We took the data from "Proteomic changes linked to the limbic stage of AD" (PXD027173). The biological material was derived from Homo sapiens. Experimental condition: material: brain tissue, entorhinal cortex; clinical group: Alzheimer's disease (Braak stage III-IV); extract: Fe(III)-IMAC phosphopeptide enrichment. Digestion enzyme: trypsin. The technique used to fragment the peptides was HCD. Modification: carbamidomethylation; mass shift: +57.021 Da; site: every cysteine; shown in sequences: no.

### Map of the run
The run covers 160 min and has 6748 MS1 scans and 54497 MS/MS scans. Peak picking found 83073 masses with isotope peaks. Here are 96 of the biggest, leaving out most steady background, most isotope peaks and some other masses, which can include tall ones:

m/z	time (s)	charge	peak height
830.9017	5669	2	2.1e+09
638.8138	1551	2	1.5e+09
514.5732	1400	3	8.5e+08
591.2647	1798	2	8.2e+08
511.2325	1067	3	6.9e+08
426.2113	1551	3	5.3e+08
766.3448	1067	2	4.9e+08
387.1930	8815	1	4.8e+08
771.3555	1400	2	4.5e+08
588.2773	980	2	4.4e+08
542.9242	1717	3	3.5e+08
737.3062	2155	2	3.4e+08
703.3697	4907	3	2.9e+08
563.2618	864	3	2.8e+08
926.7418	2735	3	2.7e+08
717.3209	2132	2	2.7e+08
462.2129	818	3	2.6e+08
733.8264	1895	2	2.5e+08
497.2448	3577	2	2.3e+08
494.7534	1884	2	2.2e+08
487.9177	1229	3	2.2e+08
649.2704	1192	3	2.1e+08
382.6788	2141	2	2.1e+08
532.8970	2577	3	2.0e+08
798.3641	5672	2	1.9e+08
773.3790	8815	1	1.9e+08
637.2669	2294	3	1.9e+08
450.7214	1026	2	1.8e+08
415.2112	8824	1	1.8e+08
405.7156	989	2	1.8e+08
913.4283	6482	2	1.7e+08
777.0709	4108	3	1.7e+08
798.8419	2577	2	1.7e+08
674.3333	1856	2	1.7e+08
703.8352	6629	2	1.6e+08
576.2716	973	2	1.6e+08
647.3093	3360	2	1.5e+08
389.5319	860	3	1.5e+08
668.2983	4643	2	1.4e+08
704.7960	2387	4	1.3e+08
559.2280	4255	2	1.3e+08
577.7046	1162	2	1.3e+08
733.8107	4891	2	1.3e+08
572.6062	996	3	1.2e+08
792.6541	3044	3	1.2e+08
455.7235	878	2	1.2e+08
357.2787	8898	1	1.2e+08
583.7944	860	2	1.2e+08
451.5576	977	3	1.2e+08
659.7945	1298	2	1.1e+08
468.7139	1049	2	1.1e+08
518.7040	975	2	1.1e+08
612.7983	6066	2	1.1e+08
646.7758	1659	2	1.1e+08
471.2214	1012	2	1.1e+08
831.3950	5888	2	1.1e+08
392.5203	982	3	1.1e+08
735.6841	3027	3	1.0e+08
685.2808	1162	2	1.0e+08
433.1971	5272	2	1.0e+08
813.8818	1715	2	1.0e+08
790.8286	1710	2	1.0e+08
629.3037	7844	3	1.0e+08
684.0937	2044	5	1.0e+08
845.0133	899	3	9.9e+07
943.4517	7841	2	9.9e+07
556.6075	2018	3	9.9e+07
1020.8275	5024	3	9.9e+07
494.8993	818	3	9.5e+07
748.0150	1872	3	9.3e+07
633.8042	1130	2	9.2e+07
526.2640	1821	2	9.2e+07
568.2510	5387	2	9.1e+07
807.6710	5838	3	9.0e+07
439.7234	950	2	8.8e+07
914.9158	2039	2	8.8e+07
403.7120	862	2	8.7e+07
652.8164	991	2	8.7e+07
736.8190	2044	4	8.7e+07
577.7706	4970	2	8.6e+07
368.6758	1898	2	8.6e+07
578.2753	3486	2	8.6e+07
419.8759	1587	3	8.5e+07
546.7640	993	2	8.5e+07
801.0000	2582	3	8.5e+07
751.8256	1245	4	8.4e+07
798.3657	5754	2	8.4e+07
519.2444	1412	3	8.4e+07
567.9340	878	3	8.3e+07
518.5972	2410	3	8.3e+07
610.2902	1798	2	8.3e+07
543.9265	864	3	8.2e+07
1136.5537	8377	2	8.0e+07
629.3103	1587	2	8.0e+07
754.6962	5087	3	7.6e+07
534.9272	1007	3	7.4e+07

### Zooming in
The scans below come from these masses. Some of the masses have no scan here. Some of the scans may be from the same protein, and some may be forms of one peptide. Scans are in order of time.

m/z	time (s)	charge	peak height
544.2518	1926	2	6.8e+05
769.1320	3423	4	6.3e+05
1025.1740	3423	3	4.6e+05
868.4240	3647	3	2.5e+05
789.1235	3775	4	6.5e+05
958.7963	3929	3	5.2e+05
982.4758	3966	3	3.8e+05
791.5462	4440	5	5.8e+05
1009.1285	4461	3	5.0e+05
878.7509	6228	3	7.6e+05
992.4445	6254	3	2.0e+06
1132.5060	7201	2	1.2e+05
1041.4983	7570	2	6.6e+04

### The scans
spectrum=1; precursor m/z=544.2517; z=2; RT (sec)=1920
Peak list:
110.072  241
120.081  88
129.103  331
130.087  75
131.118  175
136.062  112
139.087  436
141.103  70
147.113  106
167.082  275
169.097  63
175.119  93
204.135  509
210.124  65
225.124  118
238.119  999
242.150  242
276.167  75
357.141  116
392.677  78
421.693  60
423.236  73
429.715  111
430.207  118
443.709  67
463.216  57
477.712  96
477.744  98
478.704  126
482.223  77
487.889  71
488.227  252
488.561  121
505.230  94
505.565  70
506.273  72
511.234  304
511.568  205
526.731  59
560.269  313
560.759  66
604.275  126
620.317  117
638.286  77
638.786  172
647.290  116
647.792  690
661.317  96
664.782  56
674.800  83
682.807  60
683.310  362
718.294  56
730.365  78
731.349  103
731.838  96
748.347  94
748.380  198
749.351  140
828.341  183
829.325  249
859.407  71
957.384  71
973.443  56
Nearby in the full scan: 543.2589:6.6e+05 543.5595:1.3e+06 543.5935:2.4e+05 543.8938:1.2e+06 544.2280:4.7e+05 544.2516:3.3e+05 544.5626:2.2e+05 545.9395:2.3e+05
Annotated peaks:
175.12  y1 +R
276.17  y2 +T
423.24  y3 +F
718.29  y5 +NT(ph)
242.15  b2 +IQ
506.27  y4-H3PO4
620.32  y5-H3PO4
748.38  y6-H3PO4
828.34  y6-H2O
829.33  y6-NH3
957.38  y7-NH3
478.70  y7-H2O++
225.12  b2-NH3
120.08  immonium F
Suggested sequence: IQQNT(ph)FTR 0.98

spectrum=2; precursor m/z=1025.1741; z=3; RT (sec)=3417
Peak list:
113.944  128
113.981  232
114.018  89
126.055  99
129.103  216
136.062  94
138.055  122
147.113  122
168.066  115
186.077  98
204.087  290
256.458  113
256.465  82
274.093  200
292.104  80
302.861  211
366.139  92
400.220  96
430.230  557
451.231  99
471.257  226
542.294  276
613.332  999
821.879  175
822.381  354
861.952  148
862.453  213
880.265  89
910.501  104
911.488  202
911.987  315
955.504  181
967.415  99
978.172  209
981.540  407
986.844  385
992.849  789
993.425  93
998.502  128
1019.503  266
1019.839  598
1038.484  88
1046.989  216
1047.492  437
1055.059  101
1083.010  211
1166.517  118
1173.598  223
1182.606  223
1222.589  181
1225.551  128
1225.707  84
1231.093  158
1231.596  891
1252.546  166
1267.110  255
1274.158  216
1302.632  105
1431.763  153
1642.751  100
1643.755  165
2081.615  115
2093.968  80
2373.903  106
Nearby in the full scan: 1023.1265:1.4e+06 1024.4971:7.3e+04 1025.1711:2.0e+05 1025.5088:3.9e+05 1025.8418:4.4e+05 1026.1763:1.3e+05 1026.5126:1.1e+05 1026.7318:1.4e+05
Annotated peaks:
147.11  y1 +K
430.23  y4 +PGE
967.42  y9
1252.55  y12 +SPT
1642.75  y16
821.88  y16++
1046.99  y21++
1231.09  y25++
400.22  b4
471.26  b5 +A
542.29  b6 +A
613.33  b7 +A
910.50  b10 +PTV
981.54  b11 +A
1431.76  b16
861.95  b19++ +PGH
911.49  b20++ +V
129.10  y1-H2O
1038.48  y21-NH3++
1222.59  y25-NH3++
1019.50  precursor-NH3+++
451.23  PGPAQ internal
862.45  b19++ M+1
911.99  b20++ M+1
1019.84  precursor-NH3+++ M+1
1047.49  y21++ M+1
1643.76  y16 M+1
Suggested sequence: KAEAAAAPTVAPGPAQPGHVSPTPATTS(ph)PGEK 0.70 or KAEAAAAPTVAPGPAQPGHVSPTPATT(ph)SPGEK 0.10 or KAEAAAAPTVAPGPAQPGHVSPTPAT(ph)TSPGEK 0.10
The doubt is over which residue is modified.

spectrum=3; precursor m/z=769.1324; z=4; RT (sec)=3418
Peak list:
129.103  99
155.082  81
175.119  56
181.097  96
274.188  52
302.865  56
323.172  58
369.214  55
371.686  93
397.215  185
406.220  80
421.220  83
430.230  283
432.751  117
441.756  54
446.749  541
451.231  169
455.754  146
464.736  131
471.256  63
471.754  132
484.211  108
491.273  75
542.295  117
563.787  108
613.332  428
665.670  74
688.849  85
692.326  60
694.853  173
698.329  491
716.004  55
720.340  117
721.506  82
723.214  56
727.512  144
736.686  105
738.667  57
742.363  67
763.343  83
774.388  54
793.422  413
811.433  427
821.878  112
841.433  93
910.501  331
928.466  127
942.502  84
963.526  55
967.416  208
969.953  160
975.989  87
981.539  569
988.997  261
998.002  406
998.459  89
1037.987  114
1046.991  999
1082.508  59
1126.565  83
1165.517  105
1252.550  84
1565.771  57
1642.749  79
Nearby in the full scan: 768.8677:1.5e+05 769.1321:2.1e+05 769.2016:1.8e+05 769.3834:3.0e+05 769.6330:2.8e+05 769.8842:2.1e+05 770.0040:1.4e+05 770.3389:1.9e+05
Annotated peaks:
430.23  y4
967.42  y9
484.21  y9++
1165.52  y11 +PT
1252.55  y12 +S
1642.75  y16
821.88  y16++
969.95  y19++ +PAQ
998.46  y20++ +G
1046.99  y21++ +P
698.33  y21+++
1082.51  y22++ +A
471.26  b5
542.30  b6 +A
613.33  b7 +A
811.43  b9 +PT
406.22  b9++
910.50  b10 +V
455.75  b10++
981.54  b11 +A
491.27  b11++
793.42  b18++
129.10  y1-H2O
998.00  y21-H3PO4++
1037.99  y21-H2O++
397.22  b9-H2O++
446.75  b10-H2O++
963.53  b11-H2O
155.08  PG internal
323.17  APGP internal
369.21  APTV internal
421.22  HVSP internal
451.23  PGPAQ internal
Suggested sequence: KAEAAAAPTVAPGPAQPGHVSPTPATTS(ph)PGEK 0.60 or KAEAAAAPTVAPGPAQPGHVSPTPAT(ph)TSPGEK 0.15 or KAEAAAAPTVAPGPAQPGHVSPTPATT(ph)SPGEK 0.10
The doubt is over which residue is modified.

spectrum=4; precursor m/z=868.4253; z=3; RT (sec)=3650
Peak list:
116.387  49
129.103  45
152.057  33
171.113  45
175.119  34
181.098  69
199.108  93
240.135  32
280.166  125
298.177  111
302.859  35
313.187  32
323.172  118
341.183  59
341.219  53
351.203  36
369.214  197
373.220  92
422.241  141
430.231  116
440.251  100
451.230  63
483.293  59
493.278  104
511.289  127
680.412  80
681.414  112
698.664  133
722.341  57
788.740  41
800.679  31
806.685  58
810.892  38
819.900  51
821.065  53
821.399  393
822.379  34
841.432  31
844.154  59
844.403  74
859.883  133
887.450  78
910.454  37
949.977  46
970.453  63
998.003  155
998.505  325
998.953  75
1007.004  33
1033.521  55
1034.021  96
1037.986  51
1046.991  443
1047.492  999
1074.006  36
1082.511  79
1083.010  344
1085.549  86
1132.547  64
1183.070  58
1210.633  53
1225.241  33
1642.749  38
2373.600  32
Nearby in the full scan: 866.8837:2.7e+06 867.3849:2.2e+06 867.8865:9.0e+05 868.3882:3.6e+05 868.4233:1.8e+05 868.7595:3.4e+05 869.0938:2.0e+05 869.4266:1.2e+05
Annotated peaks:
430.23  y4
887.45  y9
1085.55  y11 +PT
1642.75  y16
1046.99  y21++
1082.51  y22++ +A
821.07  y25+++ +PTV
240.14  b3 +AAP
341.18  b4 +T
440.25  b5 +V
511.29  b6 +A
129.10  y1-H2O
998.00  y21-H3PO4++
1037.99  y21-H2O++
1033.52  y22-H3PO4++
323.17  b4-H2O
422.24  b5-H2O
493.28  b6-H2O
313.19  a4
483.29  a6
280.17  PTV-H2O internal
298.18  PTV internal
369.21  APTV internal
451.23  PGPAQ internal
998.51  y21-H3PO4++ M+1
1034.02  y22-H3PO4++ M+1
1047.49  y21++ M+1
Suggested sequence: AAPTVAPGPAQPGHVS(ph)PTPATTSPGEK 0.90

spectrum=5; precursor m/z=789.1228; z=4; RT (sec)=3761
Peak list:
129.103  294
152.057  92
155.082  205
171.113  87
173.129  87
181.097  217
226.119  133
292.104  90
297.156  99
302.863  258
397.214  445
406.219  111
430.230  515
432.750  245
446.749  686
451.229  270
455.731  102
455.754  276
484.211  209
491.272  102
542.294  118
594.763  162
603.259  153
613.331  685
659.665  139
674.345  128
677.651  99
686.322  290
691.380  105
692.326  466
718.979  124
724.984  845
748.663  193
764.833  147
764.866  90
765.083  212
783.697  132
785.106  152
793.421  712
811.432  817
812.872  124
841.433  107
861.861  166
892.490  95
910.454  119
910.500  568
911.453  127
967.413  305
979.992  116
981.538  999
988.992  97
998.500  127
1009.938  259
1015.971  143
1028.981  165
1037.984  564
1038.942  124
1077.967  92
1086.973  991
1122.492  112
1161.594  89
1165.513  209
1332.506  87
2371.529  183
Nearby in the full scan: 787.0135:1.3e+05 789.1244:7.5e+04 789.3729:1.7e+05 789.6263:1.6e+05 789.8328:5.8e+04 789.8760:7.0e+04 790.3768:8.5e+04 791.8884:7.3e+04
Annotated peaks:
430.23  y4
967.41  y9
484.21  y9++
1165.51  y11 +PT
1332.51  y12 +S(ph)
861.86  y16++
1009.94  y19++ +PAQ
1086.97  y21++ +PG
724.98  y21+++
1122.49  y22++ +A
748.66  y22+++
542.29  b6
613.33  b7 +A
811.43  b9 +PT
406.22  b9++
910.50  b10 +V
455.75  b10++
981.54  b11 +A
491.27  b11++
793.42  b18++
129.10  y1-H2O
812.87  y16-H3PO4++
1037.98  y21-H3PO4++
1077.97  y21-H2O++
397.21  b9-H2O++
892.49  b10-H2O
446.75  b10-H2O++
155.08  PG internal
171.11  VA internal
226.12  QP internal
297.16  PAQ internal
451.23  PGPAQ internal
Suggested sequence: KAEAAAAPTVAPGPAQPGHVS(ph)PTPATTS(ph)PGEK 0.65 or KAEAAAAPTVAPGPAQPGHVS(ph)PTPAT(ph)TSPGEK 0.10 or KAEAAAAPTVAPGPAQPGHVS(ph)PTPATT(ph)SPGEK 0.10
The doubt is over which residue is modified.

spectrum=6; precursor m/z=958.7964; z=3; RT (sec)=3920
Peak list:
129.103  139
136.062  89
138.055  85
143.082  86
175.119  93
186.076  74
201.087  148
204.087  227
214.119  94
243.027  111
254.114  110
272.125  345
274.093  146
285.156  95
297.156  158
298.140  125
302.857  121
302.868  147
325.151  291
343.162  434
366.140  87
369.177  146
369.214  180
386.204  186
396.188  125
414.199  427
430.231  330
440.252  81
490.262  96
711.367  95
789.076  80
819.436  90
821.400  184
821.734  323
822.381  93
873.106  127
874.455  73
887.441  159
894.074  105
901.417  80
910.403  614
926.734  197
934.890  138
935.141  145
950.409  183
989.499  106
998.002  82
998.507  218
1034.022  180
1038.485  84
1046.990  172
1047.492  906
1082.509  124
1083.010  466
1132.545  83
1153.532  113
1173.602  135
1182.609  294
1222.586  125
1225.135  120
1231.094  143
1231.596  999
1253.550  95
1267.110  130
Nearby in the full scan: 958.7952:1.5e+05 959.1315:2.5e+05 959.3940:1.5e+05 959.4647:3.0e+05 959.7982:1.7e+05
Against scan 4, this peptide measures about 271.11 Da heavier. The peaks in common include scan 4's y4, y9, y21++ and y22++. Shifted by that mass: that scan's b5 to 711.37 (b8 here).
Annotated peaks:
430.23  y4
887.44  y9
1046.99  y21++
1082.51  y22++ +A
1231.09  y25++ +PTV
201.09  b2 +EA
272.13  b3 +A
343.16  b4 +A
414.20  b5 +A
711.37  b8 +PTV
129.10  y1-H2O
998.00  y21-H3PO4++
1038.49  y21-NH3++
1222.59  y25-NH3++
254.11  b3-H2O
325.15  b4-H2O
396.19  b5-H2O
386.20  a5
214.12  AAA internal
285.16  AAAA internal
297.16  PAQ internal
369.21  APTV internal
Suggested sequence: EAAAAPTVAPGPAQPGHVS(ph)PTPATTSPGEK 0.75 or EAAAAPTVAPGPAQPGHVSPT(ph)PATTSPGEK 0.15
The doubt is over which residue is modified.

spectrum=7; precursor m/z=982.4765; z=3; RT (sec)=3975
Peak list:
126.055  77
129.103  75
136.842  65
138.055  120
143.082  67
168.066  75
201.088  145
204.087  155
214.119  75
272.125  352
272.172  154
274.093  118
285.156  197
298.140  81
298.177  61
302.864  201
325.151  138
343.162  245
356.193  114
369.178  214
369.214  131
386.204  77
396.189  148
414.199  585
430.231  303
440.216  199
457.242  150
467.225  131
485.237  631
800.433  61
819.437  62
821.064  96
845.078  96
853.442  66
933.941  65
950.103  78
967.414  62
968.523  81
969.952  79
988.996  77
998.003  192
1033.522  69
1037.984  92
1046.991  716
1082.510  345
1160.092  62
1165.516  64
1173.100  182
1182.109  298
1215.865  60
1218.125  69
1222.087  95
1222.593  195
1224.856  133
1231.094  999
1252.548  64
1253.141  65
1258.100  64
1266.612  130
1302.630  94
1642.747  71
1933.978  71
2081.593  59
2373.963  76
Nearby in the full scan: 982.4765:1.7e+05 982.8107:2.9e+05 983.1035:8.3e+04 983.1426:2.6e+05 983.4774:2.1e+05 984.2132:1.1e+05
Compared with scan 4, the neutral mass is about 342.15 Da heavier. The peaks in common include scan 4's y4, y16, y21++ and y22++. Shifted by that mass: scan 4's b6 to 853.44 (b10 here).
Annotated peaks:
430.23  y4
967.41  y9
1165.52  y11 +PT
1252.55  y12 +S
1642.75  y16
969.95  y19++ +PAQ
1046.99  y21++ +PG
1082.51  y22++ +A
1231.09  y25++ +PTV
1266.61  y26++ +A
201.09  b2 +AE
272.13  b3 +A
343.16  b4 +A
414.20  b5 +A
485.24  b6 +A
853.44  b10
129.10  y1-H2O
998.00  y21-H3PO4++
1037.98  y21-H2O++
1033.52  y22-H3PO4++
1182.11  y25-H3PO4++
1222.09  y25-H2O++
1258.10  y26-NH3++
1253.14  y27-H3PO4++
325.15  b4-H2O
396.19  b5-H2O
467.23  b6-H2O
386.20  a5
457.24  a6
143.08  AA internal
214.12  AAA internal
285.16  AAAA internal
298.18  PTV internal
369.21  APTV internal
1222.59  y25-H2O++ M+1
Suggested sequence: AEAAAAPTVAPGPAQPGHVSPTPATTS(ph)PGEK 0.65 or AEAAAAPTVAPGPAQPGHVSPTPATT(ph)SPGEK 0.10 or AEAAAAPTVAPGPAQPGHVSPTPAT(ph)TSPGEK 0.10
The doubt is over which residue is modified.

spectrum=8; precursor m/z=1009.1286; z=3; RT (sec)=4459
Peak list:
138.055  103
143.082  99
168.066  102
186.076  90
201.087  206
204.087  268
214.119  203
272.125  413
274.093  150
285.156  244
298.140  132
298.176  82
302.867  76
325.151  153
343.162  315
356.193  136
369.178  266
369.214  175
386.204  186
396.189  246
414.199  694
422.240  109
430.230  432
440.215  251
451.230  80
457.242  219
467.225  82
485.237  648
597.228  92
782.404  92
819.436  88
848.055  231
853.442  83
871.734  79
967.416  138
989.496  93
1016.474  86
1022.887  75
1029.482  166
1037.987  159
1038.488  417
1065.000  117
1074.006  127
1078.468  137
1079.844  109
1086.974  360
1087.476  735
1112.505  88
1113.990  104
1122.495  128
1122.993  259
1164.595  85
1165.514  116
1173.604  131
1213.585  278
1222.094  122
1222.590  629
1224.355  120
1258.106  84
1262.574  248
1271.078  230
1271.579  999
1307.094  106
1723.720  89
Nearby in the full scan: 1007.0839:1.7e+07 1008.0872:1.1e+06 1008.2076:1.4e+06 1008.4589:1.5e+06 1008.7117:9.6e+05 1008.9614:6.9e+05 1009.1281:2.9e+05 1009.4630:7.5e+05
Annotated peaks:
430.23  y4
597.23  y5 +S(ph)
967.42  y9
1165.51  y11 +PT
1086.97  y21++
1122.50  y22++ +A
1271.08  y25++ +PTV
201.09  b2 +AE
272.13  b3 +A
343.16  b4 +A
414.20  b5 +A
485.24  b6 +A
782.40  b9 +PTV
853.44  b10 +A
1037.99  y21-H3PO4++
1078.47  y21-NH3++
1222.09  y25-H3PO4++
1262.57  y25-NH3++
325.15  b4-H2O
396.19  b5-H2O
467.23  b6-H2O
386.20  a5
457.24  a6
214.12  AAA internal
285.16  AAAA internal
298.18  PTV internal
369.21  APTV internal
451.23  PGPAQ internal
1087.48  y21++ M+1
1122.99  y22++ M+1
Suggested sequence: AEAAAAPTVAPGPAQPGHVS(ph)PTPATTS(ph)PGEK 0.85

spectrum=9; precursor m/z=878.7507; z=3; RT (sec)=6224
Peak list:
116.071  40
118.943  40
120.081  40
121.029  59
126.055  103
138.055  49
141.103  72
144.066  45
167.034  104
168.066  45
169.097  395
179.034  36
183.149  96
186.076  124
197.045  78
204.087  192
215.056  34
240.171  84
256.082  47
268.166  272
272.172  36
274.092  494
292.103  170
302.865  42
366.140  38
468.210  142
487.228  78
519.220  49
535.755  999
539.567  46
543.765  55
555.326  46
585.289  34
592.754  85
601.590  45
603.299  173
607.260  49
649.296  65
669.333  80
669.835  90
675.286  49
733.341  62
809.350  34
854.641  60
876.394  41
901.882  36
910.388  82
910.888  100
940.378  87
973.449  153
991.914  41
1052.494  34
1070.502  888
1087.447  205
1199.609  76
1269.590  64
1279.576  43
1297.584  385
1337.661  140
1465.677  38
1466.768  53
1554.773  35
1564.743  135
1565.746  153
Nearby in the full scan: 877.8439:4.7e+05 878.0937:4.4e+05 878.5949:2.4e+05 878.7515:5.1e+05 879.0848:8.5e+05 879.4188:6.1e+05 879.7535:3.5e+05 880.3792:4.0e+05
Annotated peaks:
603.30  y5
876.39  y8 +GTD
973.45  y9 +P
487.23  y9++
1070.50  y10 +P
535.76  y10++
585.29  y11++ +V
1337.66  y13 +PA
669.33  y13++
940.38  b8
1087.45  b9 +F
592.75  b10++ +P
1297.58  b11 +I
649.30  b11++
1465.68  b13 +PA
733.34  b13++
1564.74  b14 +V
1052.49  y10-H2O
543.77  b10-H3PO4++
1199.61  b11-H3PO4
1279.58  b11-H2O
1466.77  b14-H3PO4
1269.59  a11
141.10  PA-CO internal
169.10  PA internal
268.17  PAV internal
468.21  PPGTD internal
120.08  immonium F
669.84  y13++ M+1
1565.75  b14 M+1
Suggested sequence: LTRES(ph)GTDFPIPAVPPGTDPETEK 0.45 or LTRESGT(ph)DFPIPAVPPGTDPETEK 0.25 or LT(ph)RESGTDFPIPAVPPGTDPETEK 0.20
The doubt is over which residue is modified.

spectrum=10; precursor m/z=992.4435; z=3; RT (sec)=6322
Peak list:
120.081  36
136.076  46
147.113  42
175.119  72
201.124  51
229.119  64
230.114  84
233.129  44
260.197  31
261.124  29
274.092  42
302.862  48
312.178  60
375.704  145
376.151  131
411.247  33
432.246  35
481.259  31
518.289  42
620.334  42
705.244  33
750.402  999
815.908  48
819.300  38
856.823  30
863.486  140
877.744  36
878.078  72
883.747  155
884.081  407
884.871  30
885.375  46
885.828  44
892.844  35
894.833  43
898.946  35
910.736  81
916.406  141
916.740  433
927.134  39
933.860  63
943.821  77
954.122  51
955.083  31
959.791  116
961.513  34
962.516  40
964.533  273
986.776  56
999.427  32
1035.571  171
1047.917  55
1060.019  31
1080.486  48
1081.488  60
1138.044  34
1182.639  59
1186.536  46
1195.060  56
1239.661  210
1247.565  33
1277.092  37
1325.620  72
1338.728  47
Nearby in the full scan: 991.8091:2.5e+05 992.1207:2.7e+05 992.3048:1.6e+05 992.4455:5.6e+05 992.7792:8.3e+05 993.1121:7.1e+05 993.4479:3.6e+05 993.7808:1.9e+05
Annotated peaks:
175.12  y1 +R
312.18  y2 +H
411.25  y3 +V
750.40  y6 +PNQ
375.70  y6++
863.49  y7 +L
432.25  y7++
964.53  y8 +T
1035.57  y9 +A
518.29  y9++
1182.64  y10 +F
1239.66  y11 +G
620.33  y11++
1338.73  y12 +V
1186.54  y20++
916.41  y23+++ +PYD
229.12  b2 +LD
819.30  b13++
1195.06  y21-H3PO4++
1047.92  b18-H2O++
201.12  a2
959.79  precursor-H3PO4+++
986.78  precursor-NH3+++
233.13  PY-CO internal
261.12  PY internal
376.15  DPY internal
120.08  immonium F
136.08  immonium Y
916.74  y23+++ M+1
Suggested sequence: LDPYDS(ph)SEDDKEYVGFATLPNQVHR 0.55 or LDPYDSS(ph)EDDKEYVGFATLPNQVHR 0.40
The doubt is over which residue is modified.

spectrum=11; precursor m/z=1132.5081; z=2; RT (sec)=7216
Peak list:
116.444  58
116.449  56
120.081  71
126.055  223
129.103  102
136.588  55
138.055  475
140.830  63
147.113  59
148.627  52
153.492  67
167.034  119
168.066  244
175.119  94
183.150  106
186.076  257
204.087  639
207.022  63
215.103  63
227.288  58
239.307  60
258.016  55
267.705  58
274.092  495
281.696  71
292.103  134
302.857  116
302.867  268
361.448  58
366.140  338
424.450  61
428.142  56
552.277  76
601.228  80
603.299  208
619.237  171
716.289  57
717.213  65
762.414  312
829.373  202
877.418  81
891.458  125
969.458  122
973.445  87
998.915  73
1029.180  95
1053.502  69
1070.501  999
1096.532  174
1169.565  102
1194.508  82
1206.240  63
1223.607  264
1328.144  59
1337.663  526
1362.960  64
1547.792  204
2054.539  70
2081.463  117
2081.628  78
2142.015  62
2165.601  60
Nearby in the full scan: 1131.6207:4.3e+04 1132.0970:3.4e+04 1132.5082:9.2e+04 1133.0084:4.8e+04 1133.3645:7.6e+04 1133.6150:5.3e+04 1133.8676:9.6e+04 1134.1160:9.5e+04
Annotated peaks:
147.11  y1 +K
603.30  y5
973.45  y9
1070.50  y10 +P
1169.57  y11 +V
1337.66  y13 +PA
1547.79  y15 +PI
717.21  b6
1194.51  b11
129.10  y1-H2O
619.24  b6-H3PO4
716.29  b7-H3PO4
829.37  b8-H3PO4
1096.53  b11-H3PO4
120.08  immonium F
Suggested sequence: ES(ph)GTDFPIPAVPPGTDPETEK 0.50 or ESGT(ph)DFPIPAVPPGTDPETEK 0.40
The doubt is over which residue is modified.

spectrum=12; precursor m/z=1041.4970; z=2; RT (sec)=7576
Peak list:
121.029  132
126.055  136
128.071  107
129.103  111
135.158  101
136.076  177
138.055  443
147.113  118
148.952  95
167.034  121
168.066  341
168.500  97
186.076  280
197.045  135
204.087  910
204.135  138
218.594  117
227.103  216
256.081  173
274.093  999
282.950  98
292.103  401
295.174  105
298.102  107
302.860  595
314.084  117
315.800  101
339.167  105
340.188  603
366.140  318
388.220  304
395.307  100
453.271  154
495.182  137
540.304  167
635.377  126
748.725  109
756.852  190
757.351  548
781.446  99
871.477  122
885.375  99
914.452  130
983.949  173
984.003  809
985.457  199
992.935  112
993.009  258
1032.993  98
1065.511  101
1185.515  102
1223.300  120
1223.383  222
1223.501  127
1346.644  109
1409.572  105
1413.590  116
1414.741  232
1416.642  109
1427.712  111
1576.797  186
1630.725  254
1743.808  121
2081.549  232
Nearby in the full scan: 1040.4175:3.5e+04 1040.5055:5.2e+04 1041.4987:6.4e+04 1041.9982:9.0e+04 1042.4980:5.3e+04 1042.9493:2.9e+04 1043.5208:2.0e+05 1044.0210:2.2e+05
Annotated peaks:
147.11  y1 +K
204.14  y2 +G
388.22  y4 +PS
340.19  b3 +IPE
453.27  b4 +I
540.30  b5 +S
781.45  b7 +IQ
129.10  y1-H2O
635.38  b6-H2O
Suggested sequence: IPEISIQDMTAQVTS(ph)PSGK 0.65 or IPEISIQDMTAQVT(ph)SPSGK 0.20
The doubt is over which residue is modified.

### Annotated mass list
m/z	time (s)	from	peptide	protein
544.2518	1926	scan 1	IQQNT(ph)FTR	FLNA (or a close relative)
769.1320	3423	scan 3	KAEAAAAPTVAPGPAQPGHVSPTPATTS(ph)PGEK (site uncertain)	NUMBL
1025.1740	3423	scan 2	KAEAAAAPTVAPGPAQPGHVSPTPATTS(ph)PGEK (site uncertain)	NUMBL
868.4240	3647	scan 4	AAPTVAPGPAQPGHVS(ph)PTPATTSPGEK	NUMBL
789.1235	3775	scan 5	KAEAAAAPTVAPGPAQPGHVS(ph)PTPATTS(ph)PGEK (site uncertain)	NUMBL
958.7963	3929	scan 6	EAAAAPTVAPGPAQPGHVS(ph)PTPATTSPGEK (site uncertain)	NUMBL
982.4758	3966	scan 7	AEAAAAPTVAPGPAQPGHVSPTPATTS(ph)PGEK (site uncertain)	NUMBL
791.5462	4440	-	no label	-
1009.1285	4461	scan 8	AEAAAAPTVAPGPAQPGHVS(ph)PTPATTS(ph)PGEK	NUMBL
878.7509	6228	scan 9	LTRES(ph)GTDFPIPAVPPGTDPETEK (site uncertain)	SEPTIN4
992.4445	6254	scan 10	LDPYDS(ph)SEDDKEYVGFATLPNQVHR (site uncertain)	SEPTIN4
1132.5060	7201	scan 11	ES(ph)GTDFPIPAVPPGTDPETEK (site uncertain)	SEPTIN4
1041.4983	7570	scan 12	IPEISIQDMTAQVTS(ph)PSGK (site uncertain)	FLNA

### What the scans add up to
- Scans 1 and 12: 2 peptides of Filamin-A (FLNA, P21333). These scans cover residues 44-51 and 2166-2184 of its 2647 residues. 1 of the peptides could also come from a close relative.
- Scans 2, 3, 4, 5, 6, 7 and 8: 4 peptides of Numb-like protein (NUMBL, Q9Y6R0). These scans cover residues 243-274 of its 609 residues.
- Scans 9, 10 and 11: 3 peptides of Septin-4 (SEPTIN4, O43236). These scans cover residues 112-136 and 428-451 of its 478 residues.